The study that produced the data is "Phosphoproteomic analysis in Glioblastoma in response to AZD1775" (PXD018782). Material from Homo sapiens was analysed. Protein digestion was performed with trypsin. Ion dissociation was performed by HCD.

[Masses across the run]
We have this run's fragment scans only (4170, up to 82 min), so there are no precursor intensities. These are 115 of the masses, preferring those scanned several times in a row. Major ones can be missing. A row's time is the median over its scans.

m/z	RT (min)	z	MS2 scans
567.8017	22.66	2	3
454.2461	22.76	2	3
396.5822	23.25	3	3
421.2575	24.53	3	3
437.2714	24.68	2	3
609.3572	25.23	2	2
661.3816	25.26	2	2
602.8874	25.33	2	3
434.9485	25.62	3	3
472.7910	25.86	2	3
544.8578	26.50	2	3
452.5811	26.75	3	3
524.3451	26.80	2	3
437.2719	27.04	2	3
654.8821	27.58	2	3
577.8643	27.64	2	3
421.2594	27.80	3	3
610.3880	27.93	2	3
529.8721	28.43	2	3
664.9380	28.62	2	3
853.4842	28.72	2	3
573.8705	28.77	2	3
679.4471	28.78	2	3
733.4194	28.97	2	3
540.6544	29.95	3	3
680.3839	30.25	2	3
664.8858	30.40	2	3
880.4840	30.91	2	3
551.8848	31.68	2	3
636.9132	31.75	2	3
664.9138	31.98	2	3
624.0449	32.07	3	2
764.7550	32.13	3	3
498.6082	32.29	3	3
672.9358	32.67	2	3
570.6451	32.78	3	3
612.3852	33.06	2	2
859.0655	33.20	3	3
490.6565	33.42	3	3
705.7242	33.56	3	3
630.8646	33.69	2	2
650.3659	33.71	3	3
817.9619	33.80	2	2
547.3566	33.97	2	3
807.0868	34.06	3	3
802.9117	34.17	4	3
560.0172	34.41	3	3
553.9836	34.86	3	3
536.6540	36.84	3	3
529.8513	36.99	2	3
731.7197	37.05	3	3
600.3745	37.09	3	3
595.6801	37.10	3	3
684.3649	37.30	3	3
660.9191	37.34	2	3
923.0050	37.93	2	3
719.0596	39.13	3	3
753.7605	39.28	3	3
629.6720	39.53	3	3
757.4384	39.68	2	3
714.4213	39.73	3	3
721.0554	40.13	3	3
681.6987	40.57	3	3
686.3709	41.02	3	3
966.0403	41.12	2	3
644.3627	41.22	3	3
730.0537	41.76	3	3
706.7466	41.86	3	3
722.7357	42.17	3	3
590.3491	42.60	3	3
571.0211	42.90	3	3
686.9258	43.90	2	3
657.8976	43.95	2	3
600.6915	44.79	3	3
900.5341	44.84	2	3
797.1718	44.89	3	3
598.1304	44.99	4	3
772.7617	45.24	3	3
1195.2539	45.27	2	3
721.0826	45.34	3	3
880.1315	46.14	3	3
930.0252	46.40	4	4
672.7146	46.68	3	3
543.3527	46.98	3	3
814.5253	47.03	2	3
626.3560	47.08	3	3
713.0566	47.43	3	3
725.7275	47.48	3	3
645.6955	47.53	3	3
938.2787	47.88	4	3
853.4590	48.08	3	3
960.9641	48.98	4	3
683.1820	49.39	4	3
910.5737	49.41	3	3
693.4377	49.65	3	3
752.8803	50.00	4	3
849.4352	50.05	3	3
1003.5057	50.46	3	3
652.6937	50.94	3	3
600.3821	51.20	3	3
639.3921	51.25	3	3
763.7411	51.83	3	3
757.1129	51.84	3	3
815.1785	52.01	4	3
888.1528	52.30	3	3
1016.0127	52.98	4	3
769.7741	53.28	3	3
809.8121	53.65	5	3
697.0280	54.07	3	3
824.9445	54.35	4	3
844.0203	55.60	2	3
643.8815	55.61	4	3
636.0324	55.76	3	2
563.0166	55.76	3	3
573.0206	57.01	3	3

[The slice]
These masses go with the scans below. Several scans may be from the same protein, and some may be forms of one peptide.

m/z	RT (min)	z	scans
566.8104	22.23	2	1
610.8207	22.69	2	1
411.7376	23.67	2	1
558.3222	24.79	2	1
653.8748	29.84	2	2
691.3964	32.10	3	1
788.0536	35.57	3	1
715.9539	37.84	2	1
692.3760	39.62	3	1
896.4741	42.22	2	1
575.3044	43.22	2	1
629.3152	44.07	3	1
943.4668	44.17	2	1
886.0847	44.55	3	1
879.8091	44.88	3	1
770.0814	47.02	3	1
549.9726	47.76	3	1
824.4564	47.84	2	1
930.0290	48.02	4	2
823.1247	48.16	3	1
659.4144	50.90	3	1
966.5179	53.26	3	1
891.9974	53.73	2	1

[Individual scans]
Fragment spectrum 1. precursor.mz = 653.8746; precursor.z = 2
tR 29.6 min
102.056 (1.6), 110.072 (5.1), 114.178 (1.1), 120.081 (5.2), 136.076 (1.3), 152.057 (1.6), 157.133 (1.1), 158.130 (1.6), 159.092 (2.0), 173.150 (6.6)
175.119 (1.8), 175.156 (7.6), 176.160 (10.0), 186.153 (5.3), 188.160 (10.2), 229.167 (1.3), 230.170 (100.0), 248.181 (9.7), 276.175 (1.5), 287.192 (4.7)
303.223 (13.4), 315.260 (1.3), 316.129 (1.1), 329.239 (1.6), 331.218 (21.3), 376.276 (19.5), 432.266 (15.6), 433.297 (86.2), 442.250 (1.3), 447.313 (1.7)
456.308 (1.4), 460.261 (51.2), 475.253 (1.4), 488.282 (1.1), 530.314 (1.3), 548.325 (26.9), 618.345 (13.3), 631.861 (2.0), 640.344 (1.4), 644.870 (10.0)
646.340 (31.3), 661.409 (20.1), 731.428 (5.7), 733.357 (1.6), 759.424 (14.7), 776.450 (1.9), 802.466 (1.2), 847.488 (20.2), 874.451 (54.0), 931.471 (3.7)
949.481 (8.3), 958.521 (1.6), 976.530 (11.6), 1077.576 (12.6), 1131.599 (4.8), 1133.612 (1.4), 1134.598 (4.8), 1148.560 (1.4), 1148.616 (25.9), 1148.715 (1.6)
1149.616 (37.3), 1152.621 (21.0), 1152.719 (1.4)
Ions assigned:
376.276 → y_1 +K[TMT6plex]
433.297 → y_2 +G
548.325 → y_3 +D
661.409 → y_4 +L
847.488 → y_5 +W
976.530 → y_6 +E
331.218 → b_1 +[TMT6plex]-T
460.261 → b_2 +E
646.340 → b_3 +W
759.424 → b_4 +L
874.451 → b_5 +D
931.471 → b_6 +G
530.314 → y_3-H2O
958.521 → y_6-H2O
442.250 → b_2-H2O
303.223 → a_1
432.266 → a_2
618.345 → a_3
731.428 → a_4
644.870 → p-H2O++
316.129 → int EW
102.056 → immonium E
159.092 → immonium W
230.170 → tag ion
Proposed peptide: [TMT6plex]-TEWLDGK[TMT6plex]
Chance of being right: 0.99
Also possible: -
Source protein: Peptidyl-prolyl cis-trans isomerase A (PPIA, P62937) (or a close relative)

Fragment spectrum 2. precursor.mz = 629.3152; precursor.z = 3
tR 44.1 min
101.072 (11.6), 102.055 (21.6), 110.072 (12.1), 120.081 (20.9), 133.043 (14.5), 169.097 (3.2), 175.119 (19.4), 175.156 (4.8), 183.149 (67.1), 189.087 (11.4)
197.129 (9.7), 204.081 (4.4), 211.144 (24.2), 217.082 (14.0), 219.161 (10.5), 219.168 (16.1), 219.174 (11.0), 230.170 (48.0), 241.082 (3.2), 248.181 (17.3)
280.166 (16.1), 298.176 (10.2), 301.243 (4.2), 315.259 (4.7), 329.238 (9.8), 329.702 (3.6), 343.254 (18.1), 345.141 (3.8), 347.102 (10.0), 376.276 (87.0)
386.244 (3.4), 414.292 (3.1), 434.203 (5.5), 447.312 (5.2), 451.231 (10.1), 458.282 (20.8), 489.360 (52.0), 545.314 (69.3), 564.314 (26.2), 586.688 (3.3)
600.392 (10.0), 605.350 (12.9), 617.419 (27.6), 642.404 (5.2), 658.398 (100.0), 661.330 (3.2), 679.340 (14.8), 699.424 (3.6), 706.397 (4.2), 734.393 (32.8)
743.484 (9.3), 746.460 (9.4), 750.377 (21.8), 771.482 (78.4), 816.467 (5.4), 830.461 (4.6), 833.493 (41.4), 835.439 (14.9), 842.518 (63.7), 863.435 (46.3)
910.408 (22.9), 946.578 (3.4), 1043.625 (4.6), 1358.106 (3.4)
Ions assigned:
175.119 → y_1 +R
451.231 → y_3 +FE
564.314 → y_4 +L
679.340 → y_5 +D
750.377 → y_6 +A
910.408 → y_7 +C[Carbamidomethyl]
329.238 → b_1 +[TMT6plex]-V
458.282 → b_2 +E
605.350 → b_3 +F
734.393 → b_4 +E
863.435 → b_5 +E
434.203 → y_3-NH3
661.330 → y_5-H2O
301.243 → a_1
706.397 → a_4
835.439 → a_5
347.102 → int C[Carbamidomethyl]AD
102.055 → immonium E
120.081 → immonium F
133.043 → immonium C(cam)
230.170 → tag ion
Proposed peptide: [TMT6plex]-VEFEELC[Carbamidomethyl]ADLFER
Chance of being right: 0.99
Also possible: -
Source protein: Hypoxia up-regulated protein 1 (HYOU1, Q9Y4L1)

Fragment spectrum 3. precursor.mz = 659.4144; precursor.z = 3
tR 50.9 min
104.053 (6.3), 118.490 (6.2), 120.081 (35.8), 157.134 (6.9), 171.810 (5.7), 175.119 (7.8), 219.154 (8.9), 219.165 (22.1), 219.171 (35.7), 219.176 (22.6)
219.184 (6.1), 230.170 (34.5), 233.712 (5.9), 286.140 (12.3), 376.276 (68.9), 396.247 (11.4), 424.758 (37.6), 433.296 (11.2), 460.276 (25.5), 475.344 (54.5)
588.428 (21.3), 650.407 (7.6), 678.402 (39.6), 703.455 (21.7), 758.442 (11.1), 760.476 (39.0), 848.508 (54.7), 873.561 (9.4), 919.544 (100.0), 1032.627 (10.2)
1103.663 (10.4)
Ions assigned:
376.276 → y_1 +K[TMT6plex]
475.344 → y_2 +V
588.428 → y_3 +L
703.455 → y_4 +D
760.476 → y_5 +G
873.561 → y_6 +I
678.402 → b_4
848.508 → b_6 +IG
919.544 → b_7 +A
1032.627 → b_8 +I
1103.663 → b_9 +A
650.407 → a_4
286.140 → int IGD
120.081 → immonium F
230.170 → tag ion
Proposed peptide: [TMT6plex]-LTSFIGAIAIGDLVK[TMT6plex]
Chance of being right: 0.99
Also possible: -
Source protein: T-complex protein 1 subunit beta (CCT2, P78371)

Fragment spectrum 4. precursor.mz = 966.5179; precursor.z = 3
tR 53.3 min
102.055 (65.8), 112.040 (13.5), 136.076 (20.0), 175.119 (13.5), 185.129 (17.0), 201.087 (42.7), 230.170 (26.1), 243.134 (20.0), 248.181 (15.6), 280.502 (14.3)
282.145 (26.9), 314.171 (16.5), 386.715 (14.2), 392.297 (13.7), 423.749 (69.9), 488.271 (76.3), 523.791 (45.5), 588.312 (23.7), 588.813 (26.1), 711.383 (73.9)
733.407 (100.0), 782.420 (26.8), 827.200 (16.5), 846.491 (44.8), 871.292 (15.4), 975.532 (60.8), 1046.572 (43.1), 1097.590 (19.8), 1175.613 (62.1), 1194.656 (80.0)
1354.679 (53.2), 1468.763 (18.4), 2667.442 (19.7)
Ions assigned:
175.119 → y_1 +R
711.383 → y_5
782.420 → y_6 +A
1097.590 → y_9 +TTL
1194.656 → y_10 +P
1354.679 → y_11 +C[Carbamidomethyl]
733.407 → b_5
846.491 → b_6 +L
975.532 → b_7 +E
1046.572 → b_8 +A
1175.613 → b_9 +E
185.129 → int LA
201.087 → int EA
243.134 → int LE
314.171 → int LEA
102.055 → immonium E
136.076 → immonium Y
230.170 → tag ion
Proposed peptide: [TMT6plex]-FGEGLLEAELAALC[Carbamidomethyl]PTTLAPYYLR
Chance of being right: 0.90
Also possible: -
Source protein: Heat shock protein beta-6 (HSPB6, O14558)

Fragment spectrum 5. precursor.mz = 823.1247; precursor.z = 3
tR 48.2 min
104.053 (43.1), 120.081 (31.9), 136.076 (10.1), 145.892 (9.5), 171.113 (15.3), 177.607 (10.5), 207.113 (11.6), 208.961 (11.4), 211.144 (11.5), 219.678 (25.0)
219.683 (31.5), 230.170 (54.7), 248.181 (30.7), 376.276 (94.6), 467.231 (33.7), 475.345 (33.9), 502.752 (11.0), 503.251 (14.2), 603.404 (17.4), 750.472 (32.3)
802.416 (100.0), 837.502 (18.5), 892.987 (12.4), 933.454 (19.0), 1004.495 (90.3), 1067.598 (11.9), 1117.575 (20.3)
Ions assigned:
376.276 → y_1 +K[TMT6plex]
475.345 → y_2 +V
603.404 → y_3 +Q
750.472 → y_4 +F
837.502 → y_5 +S
1067.598 → y_7 +TE
802.416 → b_6
933.454 → b_7 +M
1004.495 → b_8 +A
1117.575 → b_9 +I
171.113 → int IG
104.053 → immonium M
120.081 → immonium F
230.170 → tag ion
Proposed peptide: [TMT6plex]-EGTIGDMAILGITESFQVK[TMT6plex]
Chance of being right: 0.99
Also possible: -
Source protein: T-complex protein 1 subunit beta (CCT2, P78371)

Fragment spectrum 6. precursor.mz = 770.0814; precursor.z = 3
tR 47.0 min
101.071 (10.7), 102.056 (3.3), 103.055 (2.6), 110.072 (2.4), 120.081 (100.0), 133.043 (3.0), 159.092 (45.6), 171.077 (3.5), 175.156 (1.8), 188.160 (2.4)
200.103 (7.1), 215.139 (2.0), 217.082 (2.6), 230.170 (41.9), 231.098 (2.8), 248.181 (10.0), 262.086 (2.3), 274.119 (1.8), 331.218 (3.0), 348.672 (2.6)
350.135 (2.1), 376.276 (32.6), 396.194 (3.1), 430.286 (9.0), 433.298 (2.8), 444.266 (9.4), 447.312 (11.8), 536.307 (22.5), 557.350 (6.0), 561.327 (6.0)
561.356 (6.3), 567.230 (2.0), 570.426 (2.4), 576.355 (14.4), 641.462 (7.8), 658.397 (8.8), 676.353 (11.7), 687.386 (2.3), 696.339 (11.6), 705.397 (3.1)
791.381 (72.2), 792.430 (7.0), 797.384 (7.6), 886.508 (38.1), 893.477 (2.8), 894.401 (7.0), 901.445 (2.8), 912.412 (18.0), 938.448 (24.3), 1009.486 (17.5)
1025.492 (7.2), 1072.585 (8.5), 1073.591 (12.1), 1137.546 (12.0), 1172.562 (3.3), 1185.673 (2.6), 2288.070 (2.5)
Ions assigned:
376.276 → y_1 +K[TMT6plex]
447.312 → y_2 +A
576.355 → y_3 +E
705.397 → y_4 +E
792.430 → y_5 +S
893.477 → y_6 +T
444.266 → b_2 +[TMT6plex]-VD
557.350 → b_3 +L
658.397 → b_4 +T
886.508 → b_6 +LD
1072.585 → b_7 +W
1185.673 → b_8 +L
430.286 → y_2-NH3
687.386 → y_4-H2O
102.056 → immonium E
159.092 → immonium W
230.170 → tag ion
Proposed peptide: [TMT6plex]-VDLTLDWLTETSEEAK[TMT6plex]
Chance of being right: 0.99
Also possible: -
Source protein: Nuclear autoantigenic sperm protein (NASP, P49321)

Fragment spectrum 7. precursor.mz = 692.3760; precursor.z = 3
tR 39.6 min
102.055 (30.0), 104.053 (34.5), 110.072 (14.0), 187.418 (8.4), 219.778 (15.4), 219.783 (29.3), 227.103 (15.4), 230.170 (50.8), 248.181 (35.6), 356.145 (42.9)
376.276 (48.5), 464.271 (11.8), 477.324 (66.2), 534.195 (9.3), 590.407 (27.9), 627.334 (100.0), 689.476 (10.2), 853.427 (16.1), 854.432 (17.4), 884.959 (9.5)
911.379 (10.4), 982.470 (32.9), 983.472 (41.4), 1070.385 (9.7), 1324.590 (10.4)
Ions assigned:
376.276 → y_1 +K[TMT6plex]
477.324 → y_2 +T
590.407 → y_3 +L
689.476 → y_4 +V
464.271 → b_2 +[TMT6plex]-SF
627.334 → b_3 +Y
853.427 → b_5 +PE
982.470 → b_6 +E
227.103 → int PE
356.145 → int PEE
102.055 → immonium E
104.053 → immonium M
230.170 → tag ion
854.432 → b_5 isotope
Proposed peptide: [TMT6plex]-SFYPEEVSSMVLTK[TMT6plex]
Chance of being right: 0.99
Also possible: -
Source protein: Heat shock cognate 71 kDa protein (HSPA8, P11142)

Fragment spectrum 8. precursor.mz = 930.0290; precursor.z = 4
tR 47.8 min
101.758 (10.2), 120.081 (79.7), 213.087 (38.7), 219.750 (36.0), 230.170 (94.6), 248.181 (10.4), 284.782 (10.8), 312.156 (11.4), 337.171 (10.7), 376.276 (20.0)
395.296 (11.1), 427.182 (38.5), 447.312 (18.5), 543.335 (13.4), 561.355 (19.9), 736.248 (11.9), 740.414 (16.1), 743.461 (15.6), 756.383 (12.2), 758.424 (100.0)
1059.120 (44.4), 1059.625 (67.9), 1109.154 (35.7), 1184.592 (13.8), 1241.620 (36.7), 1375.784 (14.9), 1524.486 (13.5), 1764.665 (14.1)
Ions assigned:
376.276 → y_1 +K[TMT6plex]
447.312 → y_2 +A
561.355 → y_3 +N
1059.120 → y_16++
543.335 → b_3 +[TMT6plex]-ELA
758.424 → b_5 +SQ
1184.592 → b_9
1241.620 → b_10 +G
740.414 → b_5-H2O
213.087 → int PD
312.156 → int PDV
427.182 → int PDVD
120.081 → immonium F
230.170 → tag ion
1059.625 → y_16++ isotope
Proposed peptide: [TMT6plex]-ELASQPDVDGFLVGGASLK[TMT6plex]PEFVDIINAK[TMT6plex]
Chance of being right: 0.90
Also possible: -
Source protein: Triosephosphate isomerase (TPI1, P60174)

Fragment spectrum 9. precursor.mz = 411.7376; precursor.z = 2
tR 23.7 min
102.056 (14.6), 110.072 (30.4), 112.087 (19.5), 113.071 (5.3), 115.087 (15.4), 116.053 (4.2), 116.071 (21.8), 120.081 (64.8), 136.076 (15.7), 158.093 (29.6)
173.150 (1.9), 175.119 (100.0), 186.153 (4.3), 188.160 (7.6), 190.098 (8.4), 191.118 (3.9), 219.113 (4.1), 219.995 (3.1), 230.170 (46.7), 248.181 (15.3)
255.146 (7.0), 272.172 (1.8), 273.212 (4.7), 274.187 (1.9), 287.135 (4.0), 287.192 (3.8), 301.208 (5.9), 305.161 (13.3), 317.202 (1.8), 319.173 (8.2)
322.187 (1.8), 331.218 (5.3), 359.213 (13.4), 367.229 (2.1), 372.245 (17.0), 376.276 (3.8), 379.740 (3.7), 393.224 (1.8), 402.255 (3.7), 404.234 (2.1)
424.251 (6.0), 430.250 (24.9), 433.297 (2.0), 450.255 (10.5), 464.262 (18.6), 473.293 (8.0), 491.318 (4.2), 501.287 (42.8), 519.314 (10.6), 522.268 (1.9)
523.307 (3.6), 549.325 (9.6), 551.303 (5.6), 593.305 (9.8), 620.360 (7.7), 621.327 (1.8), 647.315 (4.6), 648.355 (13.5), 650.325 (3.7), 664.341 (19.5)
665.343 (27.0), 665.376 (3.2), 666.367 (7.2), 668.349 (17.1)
Ions assigned: nothing assigned
Proposed peptide: none found

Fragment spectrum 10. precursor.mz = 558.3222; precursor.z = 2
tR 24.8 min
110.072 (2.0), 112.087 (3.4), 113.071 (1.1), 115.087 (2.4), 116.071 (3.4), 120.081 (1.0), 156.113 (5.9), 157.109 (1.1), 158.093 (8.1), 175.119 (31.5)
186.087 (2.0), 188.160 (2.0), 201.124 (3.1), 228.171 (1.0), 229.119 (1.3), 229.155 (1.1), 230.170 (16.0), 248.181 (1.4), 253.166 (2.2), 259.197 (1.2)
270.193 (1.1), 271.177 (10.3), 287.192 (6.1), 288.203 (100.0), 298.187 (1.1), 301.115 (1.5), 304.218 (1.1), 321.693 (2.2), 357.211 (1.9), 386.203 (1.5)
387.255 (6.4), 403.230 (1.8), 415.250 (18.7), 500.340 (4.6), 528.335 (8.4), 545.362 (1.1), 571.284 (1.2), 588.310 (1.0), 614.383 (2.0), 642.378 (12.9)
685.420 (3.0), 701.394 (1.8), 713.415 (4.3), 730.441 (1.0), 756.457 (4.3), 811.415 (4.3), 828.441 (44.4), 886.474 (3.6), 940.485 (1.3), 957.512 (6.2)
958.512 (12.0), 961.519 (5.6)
Ions assigned:
175.119 → y_1 +R
288.203 → y_2 +L
403.230 → y_3 +D
588.310 → y_5 +NA
701.394 → y_6 +L
415.250 → b_2 +[TMT6plex]-AN
528.335 → b_3 +L
642.378 → b_4 +N
713.415 → b_5 +A
828.441 → b_6 +D
157.109 → y_1-H2O
158.093 → y_1-NH3
270.193 → y_2-H2O
271.177 → y_2-NH3
386.203 → y_3-NH3
571.284 → y_5-NH3
811.415 → b_6-NH3
387.255 → a_2
500.340 → a_3
614.383 → a_4
685.420 → a_5
186.087 → int NA
201.124 → int DL-CO
229.119 → int DL
301.115 → int NAD
112.087 → immonium R-NH3
230.170 → tag ion
Proposed peptide: [TMT6plex]-ANLNADLR
Chance of being right: 0.75
Also possible: -

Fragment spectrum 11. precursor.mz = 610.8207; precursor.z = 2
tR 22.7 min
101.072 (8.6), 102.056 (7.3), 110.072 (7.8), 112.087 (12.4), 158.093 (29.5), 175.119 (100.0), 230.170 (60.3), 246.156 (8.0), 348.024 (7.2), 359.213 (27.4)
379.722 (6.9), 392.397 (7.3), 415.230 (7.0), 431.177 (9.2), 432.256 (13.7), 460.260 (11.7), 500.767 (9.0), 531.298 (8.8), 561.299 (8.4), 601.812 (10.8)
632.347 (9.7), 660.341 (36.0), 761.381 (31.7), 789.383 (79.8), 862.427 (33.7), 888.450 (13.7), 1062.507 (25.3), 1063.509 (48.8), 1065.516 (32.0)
Ions assigned:
175.119 → y_1 +R
246.156 → y_2 +A
432.256 → y_4 +VS
561.299 → y_5 +E
761.381 → y_7 +AE
862.427 → y_8 +T
359.213 → b_1 +[TMT6plex]-E
460.260 → b_2 +T
531.298 → b_3 +A
660.341 → b_4 +E
789.383 → b_5 +E
888.450 → b_6 +V
158.093 → y_1-NH3
415.230 → y_4-NH3
632.347 → a_4
601.812 → p-H2O++
431.177 → int TAEE
102.056 → immonium E
112.087 → immonium R-NH3
230.170 → tag ion
Proposed peptide: [TMT6plex]-ETAEEVSAR
Chance of being right: 0.99
Also possible: -
Source protein: Microtubule-associated protein 2 (MAP2, P11137)

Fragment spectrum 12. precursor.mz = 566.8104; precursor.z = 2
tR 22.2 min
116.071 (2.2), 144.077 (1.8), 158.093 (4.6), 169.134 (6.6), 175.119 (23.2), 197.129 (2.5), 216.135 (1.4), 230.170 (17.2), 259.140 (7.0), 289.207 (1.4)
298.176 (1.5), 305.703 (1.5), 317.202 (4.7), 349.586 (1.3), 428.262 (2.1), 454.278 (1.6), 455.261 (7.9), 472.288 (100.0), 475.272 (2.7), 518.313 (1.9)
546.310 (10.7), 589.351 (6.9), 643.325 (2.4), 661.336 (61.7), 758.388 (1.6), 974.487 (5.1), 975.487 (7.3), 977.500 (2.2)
Ions assigned:
175.119 → y_1 +R
472.288 → y_4 +SLP
317.202 → b_1 +[TMT6plex]-S
546.310 → b_3 +TQ
661.336 → b_4 +D
158.093 → y_1-NH3
454.278 → y_4-H2O
455.261 → y_4-NH3
643.325 → b_4-H2O
289.207 → a_1
518.313 → a_3
298.176 → int SLP
230.170 → tag ion
Proposed peptide: [TMT6plex]-STQDSLPR
Chance of being right: 0.80
Also possible: -
Source protein: Putative uncharacterized protein FLJ32790 (Q96M66), if the peptide is right

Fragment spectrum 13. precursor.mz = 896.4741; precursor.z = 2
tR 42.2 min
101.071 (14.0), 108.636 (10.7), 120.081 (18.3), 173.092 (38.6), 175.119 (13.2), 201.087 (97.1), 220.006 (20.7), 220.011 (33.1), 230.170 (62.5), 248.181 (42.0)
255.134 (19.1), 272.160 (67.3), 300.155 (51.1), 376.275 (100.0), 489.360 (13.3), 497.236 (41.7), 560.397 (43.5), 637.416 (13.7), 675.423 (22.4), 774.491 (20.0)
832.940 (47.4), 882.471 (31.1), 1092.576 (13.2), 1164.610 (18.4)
Ions assigned: nothing assigned
Proposed peptide: unassigned

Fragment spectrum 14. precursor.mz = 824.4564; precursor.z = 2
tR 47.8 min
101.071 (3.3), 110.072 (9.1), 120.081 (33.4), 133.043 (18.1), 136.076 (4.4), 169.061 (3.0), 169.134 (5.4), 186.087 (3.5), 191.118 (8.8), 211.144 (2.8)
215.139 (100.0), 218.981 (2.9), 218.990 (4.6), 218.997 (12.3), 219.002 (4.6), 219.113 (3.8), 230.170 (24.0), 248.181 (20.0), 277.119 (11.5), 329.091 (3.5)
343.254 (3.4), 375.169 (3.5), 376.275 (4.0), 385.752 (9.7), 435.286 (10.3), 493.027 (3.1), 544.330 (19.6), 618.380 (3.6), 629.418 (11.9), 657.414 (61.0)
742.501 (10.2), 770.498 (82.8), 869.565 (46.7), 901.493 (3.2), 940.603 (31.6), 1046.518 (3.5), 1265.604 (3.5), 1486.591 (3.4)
Ions assigned:
215.139 → y_2 +PV
375.169 → y_3 +C[Carbamidomethyl]
343.254 → b_1 +[TMT6plex]-L
544.330 → b_4 +GGS
657.414 → b_5 +L
770.498 → b_6 +I
869.565 → b_7 +V
940.603 → b_8 +A
629.418 → a_5
742.501 → a_6
191.118 → int AF-CO
219.113 → int AF
277.119 → int FE
120.081 → immonium F
133.043 → immonium C(cam)
230.170 → tag ion
Proposed peptide: [TMT6plex]-LGGSLIVAFEGC[Carbamidomethyl]PV
Chance of being right: 0.99
Also possible: -
Source protein: Destrin (DSTN, P60981)

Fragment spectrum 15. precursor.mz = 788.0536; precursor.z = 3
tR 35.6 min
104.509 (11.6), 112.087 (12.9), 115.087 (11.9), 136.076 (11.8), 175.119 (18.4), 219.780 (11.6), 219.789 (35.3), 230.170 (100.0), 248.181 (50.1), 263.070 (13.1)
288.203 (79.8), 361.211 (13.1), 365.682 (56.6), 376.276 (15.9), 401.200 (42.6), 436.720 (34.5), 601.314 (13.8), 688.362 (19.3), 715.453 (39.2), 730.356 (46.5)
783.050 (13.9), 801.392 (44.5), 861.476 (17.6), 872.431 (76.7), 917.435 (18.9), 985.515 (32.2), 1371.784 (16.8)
Ions assigned:
175.119 → y_1 +R
288.203 → y_2 +L
688.362 → y_6
917.435 → y_8 +ND
601.314 → b_3 +[TMT6plex]-DQQ
730.356 → b_4 +E
801.392 → b_5 +A
872.431 → b_6 +A
985.515 → b_7 +L
263.070 → int DM[Oxidation]
112.087 → immonium R-NH3
230.170 → tag ion
Proposed peptide: [TMT6plex]-DQQEAALVDM[Oxidation]VNDGVEDLR
Chance of being right: 0.99
Also possible: -
Source protein: Glutathione S-transferase P (GSTP1, P09211)

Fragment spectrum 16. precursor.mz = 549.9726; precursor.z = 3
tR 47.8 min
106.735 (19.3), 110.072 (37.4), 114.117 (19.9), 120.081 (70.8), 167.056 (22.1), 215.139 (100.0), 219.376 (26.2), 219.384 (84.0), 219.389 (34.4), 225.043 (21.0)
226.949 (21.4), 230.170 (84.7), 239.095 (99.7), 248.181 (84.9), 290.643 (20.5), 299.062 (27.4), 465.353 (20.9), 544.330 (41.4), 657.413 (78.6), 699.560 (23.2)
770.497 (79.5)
Same neutral mass as scan 14, in a different charge state and at about the same time. The peaks in common include scan 14's b_4, b_5, b_6 and y_2.
Ions assigned:
215.139 → y_2 +PV
544.330 → b_4
657.413 → b_5 +L
770.497 → b_6 +I
120.081 → immonium F
230.170 → tag ion
Proposed peptide: [TMT6plex]-LGGSLIVAFEGC[Carbamidomethyl]PV
Chance of being right: 0.90
Also possible: -
Source protein: Destrin (DSTN, P60981)

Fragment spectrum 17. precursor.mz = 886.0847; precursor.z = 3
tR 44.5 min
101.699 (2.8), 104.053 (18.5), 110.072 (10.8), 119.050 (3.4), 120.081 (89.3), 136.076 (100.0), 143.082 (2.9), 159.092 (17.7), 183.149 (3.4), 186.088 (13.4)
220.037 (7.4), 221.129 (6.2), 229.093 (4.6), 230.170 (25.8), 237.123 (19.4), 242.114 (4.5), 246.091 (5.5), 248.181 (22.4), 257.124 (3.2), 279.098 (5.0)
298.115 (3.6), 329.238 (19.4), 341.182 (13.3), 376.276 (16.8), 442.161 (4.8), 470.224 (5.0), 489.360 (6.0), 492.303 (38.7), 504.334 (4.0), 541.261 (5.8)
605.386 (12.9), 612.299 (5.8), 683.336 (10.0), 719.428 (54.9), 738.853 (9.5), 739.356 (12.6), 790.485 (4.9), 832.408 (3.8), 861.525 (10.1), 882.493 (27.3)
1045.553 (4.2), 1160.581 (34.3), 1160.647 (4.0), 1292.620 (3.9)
Ions assigned:
237.123 → y_2 +FA
329.238 → b_1 +[TMT6plex]-V
492.303 → b_2 +Y
605.386 → b_3 +I
719.428 → b_4 +N
882.493 → b_5 +Y
1045.553 → b_6 +Y
1160.581 → b_7 +D
143.082 → int AA
186.088 → int NA
229.093 → int NN
246.091 → int MN
257.124 → int NAA
279.098 → int YD
442.161 → int YYD
104.053 → immonium M
120.081 → immonium F
136.076 → immonium Y
159.092 → immonium W
230.170 → tag ion
Proposed peptide: [TMT6plex]-VYINYYDMNAANVGWNNSTFA
Chance of being right: 0.90
Also possible: -
Source protein: Macrophage migration inhibitory factor (MIF, P14174)

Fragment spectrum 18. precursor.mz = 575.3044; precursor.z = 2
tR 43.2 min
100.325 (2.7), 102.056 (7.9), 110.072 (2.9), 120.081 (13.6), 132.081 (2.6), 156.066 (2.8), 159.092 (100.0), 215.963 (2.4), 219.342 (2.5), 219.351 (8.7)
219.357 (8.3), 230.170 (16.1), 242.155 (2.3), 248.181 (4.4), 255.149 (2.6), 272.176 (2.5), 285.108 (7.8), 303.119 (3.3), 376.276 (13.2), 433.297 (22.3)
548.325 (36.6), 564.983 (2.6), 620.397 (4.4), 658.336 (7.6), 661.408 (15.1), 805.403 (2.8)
Ions assigned:
376.276 → y_1 +K[TMT6plex]
433.297 → y_2 +G
230.170 → tag ion
Proposed peptide: [Acetyl]-MQVAMNGK[TMT6plex]
Chance of being right: 0.35
Also possible: -
Source protein: Aspartyl aminopeptidase (DNPEP, Q9ULA0), if the peptide is right

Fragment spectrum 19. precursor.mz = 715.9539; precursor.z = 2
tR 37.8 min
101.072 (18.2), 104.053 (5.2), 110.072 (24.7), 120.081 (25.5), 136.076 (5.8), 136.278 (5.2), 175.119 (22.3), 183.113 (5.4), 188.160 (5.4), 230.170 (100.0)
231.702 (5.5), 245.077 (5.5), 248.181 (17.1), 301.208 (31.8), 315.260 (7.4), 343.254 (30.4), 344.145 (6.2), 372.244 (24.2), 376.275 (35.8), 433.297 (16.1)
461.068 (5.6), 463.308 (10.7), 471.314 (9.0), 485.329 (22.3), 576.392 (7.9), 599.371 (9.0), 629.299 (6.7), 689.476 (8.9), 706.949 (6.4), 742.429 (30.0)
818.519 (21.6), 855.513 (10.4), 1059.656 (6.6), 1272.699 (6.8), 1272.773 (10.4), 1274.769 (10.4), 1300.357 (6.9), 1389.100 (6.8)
Ions assigned:
376.275 → y_1 +K[TMT6plex]
463.308 → y_2 +S
576.392 → y_3 +L
689.476 → y_4 +L
818.519 → y_5 +E
1059.656 → y_7 +LQ
301.208 → b_1 +[TMT6plex]-A
372.244 → b_2 +A
485.329 → b_3 +L
742.429 → b_5 +QE
855.513 → b_6 +L
706.949 → p-H2O++
101.072 → immonium Q
230.170 → tag ion
Proposed peptide: [TMT6plex]-AALQELLSK[TMT6plex]
Chance of being right: 0.99
Also possible: -
Source protein: Small ribosomal subunit protein eS25 (RPS25, P62851)

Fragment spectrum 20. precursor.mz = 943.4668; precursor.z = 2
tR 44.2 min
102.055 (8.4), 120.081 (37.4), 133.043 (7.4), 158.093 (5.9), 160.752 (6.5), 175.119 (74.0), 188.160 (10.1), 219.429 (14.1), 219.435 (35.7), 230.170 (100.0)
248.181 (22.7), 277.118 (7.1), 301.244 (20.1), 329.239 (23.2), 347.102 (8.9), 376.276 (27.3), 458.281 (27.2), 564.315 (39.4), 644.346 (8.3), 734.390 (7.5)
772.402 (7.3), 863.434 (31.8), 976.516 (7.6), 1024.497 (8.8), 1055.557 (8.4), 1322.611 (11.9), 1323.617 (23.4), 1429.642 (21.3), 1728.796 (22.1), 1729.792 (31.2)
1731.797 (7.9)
Same neutral mass as scan 2, at another charge and at about the same time. Shared peaks include scan 2's b_1, b_2, b_4, b_5, y_1 and y_4.
Ions assigned:
175.119 → y_1 +R
564.315 → y_4 +LFE
329.239 → b_1 +[TMT6plex]-V
458.281 → b_2 +E
734.390 → b_4 +FE
863.434 → b_5 +E
976.516 → b_6 +L
1322.611 → b_9 +C[Carbamidomethyl]AD
158.093 → y_1-NH3
301.244 → a_1
277.118 → int EF
347.102 → int C[Carbamidomethyl]AD
102.055 → immonium E
120.081 → immonium F
133.043 → immonium C(cam)
230.170 → tag ion
Proposed peptide: [TMT6plex]-VEFEELC[Carbamidomethyl]ADLFER
Chance of being right: 0.99
Also possible: -
Source protein: Hypoxia up-regulated protein 1 (HYOU1, Q9Y4L1)

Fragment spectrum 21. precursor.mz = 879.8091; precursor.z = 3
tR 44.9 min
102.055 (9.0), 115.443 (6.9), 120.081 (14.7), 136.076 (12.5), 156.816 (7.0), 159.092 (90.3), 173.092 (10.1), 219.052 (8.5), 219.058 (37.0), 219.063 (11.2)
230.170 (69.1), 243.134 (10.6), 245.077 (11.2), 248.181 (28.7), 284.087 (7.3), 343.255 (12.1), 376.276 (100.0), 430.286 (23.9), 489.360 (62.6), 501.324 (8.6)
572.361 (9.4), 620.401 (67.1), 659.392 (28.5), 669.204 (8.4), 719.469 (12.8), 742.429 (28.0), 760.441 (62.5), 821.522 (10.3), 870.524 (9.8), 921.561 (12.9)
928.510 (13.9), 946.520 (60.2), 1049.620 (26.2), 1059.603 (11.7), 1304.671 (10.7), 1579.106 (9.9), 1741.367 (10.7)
Ions assigned:
376.276 → y_1 +K[TMT6plex]
489.360 → y_2 +L
620.401 → y_3 +M
719.469 → y_4 +V
921.561 → y_6 +TT
1049.620 → y_8 +GA
343.255 → b_1 +[TMT6plex]-L
430.286 → b_2 +S
501.324 → b_3 +A
572.361 → b_4 +A
659.392 → b_5 +S
760.441 → b_6 +T
946.520 → b_7 +W
1059.603 → b_8 +L
742.429 → b_6-H2O
928.510 → b_7-H2O
173.092 → int AT
243.134 → int LE
245.077 → int ED
102.055 → immonium E
159.092 → immonium W
230.170 → tag ion
Proposed peptide: [TMT6plex]-LSAASTWLEDEGVGATTVMLK[TMT6plex]
Chance of being right: 0.90
Also possible: -
Source protein: Hypoxia up-regulated protein 1 (HYOU1, Q9Y4L1)

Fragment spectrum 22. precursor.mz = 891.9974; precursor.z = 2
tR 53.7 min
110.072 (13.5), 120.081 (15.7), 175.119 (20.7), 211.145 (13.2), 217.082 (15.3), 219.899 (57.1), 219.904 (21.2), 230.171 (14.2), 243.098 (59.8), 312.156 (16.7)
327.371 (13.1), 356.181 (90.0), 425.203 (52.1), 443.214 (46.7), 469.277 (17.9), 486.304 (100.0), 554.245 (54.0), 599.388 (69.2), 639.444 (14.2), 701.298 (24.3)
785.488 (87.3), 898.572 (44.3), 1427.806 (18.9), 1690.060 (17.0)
Ions assigned:
175.119 → y_1 +R
486.304 → y_4 +PTI
599.388 → y_5 +L
785.488 → y_7 +SV
898.572 → y_8 +L
1427.806 → y_13
243.098 → b_2 +[Acetyl]-AE
356.181 → b_3 +L
443.214 → b_4 +S
701.298 → b_6 +EE
469.277 → y_4-NH3
425.203 → b_4-H2O
554.245 → b_5-H2O
211.145 → int LP
217.082 → int SE
Proposed peptide: [Acetyl]-AELSEEALLSVLPTIR
Chance of being right: 0.99
Also possible: -
Source protein: Ubiquitin carboxyl-terminal hydrolase 5 (USP5, P45974)

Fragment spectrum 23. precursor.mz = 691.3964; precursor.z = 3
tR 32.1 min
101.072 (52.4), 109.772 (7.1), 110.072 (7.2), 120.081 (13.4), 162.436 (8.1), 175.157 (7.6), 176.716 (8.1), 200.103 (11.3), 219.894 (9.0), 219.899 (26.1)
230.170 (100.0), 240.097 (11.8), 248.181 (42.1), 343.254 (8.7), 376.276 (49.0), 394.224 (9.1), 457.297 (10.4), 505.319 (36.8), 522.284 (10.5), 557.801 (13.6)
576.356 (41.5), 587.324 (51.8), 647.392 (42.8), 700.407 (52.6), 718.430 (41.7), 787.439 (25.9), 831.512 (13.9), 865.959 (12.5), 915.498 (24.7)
Ions assigned:
376.276 → y_1 +K[TMT6plex]
505.319 → y_2 +E
576.356 → y_3 +A
647.392 → y_4 +A
718.430 → y_5 +A
831.512 → y_6 +L
343.254 → b_1 +[TMT6plex]-I
101.072 → immonium Q
230.170 → tag ion
Proposed peptide: [TMT6plex]-IQDLSQQAQLAAAEK[TMT6plex]
Chance of being right: 0.99
Also possible: -
Source protein: Nascent polypeptide-associated complex subunit alpha-2 (NACA2, Q9H009)

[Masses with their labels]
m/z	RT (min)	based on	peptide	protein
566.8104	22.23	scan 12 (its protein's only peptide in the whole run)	[TMT6plex]-STQDSLPR (uncertain)	Putative uncharacterized protein FLJ32790 (Q96M66), if the peptide is right (rests on one peptide)
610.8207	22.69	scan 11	[TMT6plex]-ETAEEVSAR	MAP2
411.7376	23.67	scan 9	not assigned	-
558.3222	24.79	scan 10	[TMT6plex]-ANLNADLR (uncertain)	-
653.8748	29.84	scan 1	[TMT6plex]-TEWLDGK[TMT6plex]	PPIA (or a close relative)
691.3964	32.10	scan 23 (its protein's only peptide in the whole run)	[TMT6plex]-IQDLSQQAQLAAAEK[TMT6plex]	NACA2 (rests on one peptide)
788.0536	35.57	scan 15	[TMT6plex]-DQQEAALVDM[Oxidation]VNDGVEDLR	GSTP1
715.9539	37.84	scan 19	[TMT6plex]-AALQELLSK[TMT6plex]	RPS25
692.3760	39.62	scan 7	[TMT6plex]-SFYPEEVSSMVLTK[TMT6plex]	HSPA8
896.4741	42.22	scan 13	not assigned	-
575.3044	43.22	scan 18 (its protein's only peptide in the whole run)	[Acetyl]-MQVAMNGK[TMT6plex] (only a guess)	DNPEP, if the peptide is right (rests on one peptide)
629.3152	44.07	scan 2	[TMT6plex]-VEFEELC[Carbamidomethyl]ADLFER	HYOU1
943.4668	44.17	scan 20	[TMT6plex]-VEFEELC[Carbamidomethyl]ADLFER	HYOU1
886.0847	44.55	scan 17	[TMT6plex]-VYINYYDMNAANVGWNNSTFA	MIF
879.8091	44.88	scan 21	[TMT6plex]-LSAASTWLEDEGVGATTVMLK[TMT6plex]	HYOU1
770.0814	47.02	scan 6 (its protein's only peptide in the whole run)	[TMT6plex]-VDLTLDWLTETSEEAK[TMT6plex]	NASP (rests on one peptide)
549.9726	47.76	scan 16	[TMT6plex]-LGGSLIVAFEGC[Carbamidomethyl]PV	DSTN
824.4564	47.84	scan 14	[TMT6plex]-LGGSLIVAFEGC[Carbamidomethyl]PV	DSTN
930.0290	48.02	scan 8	[TMT6plex]-ELASQPDVDGFLVGGASLK[TMT6plex]PEFVDIINAK[TMT6plex]	TPI1
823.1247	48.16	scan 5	[TMT6plex]-EGTIGDMAILGITESFQVK[TMT6plex]	CCT2
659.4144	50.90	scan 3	[TMT6plex]-LTSFIGAIAIGDLVK[TMT6plex]	CCT2
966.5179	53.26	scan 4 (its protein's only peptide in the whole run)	[TMT6plex]-FGEGLLEAELAALC[Carbamidomethyl]PTTLAPYYLR	HSPB6 (rests on one peptide)
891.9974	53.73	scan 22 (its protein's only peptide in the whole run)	[Acetyl]-AELSEEALLSVLPTIR	USP5 (rests on one peptide)

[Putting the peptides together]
- Scans 2, 20 and 21: 2 peptides of Hypoxia up-regulated protein 1 (HYOU1, Q9Y4L1). These scans cover residues 346-358 and 775-795 of its 999 residues.
- Scans 3 and 5: 2 peptides of T-complex protein 1 subunit beta (CCT2, P78371). These scans cover residues 26-40 and 482-500 of its 535 residues.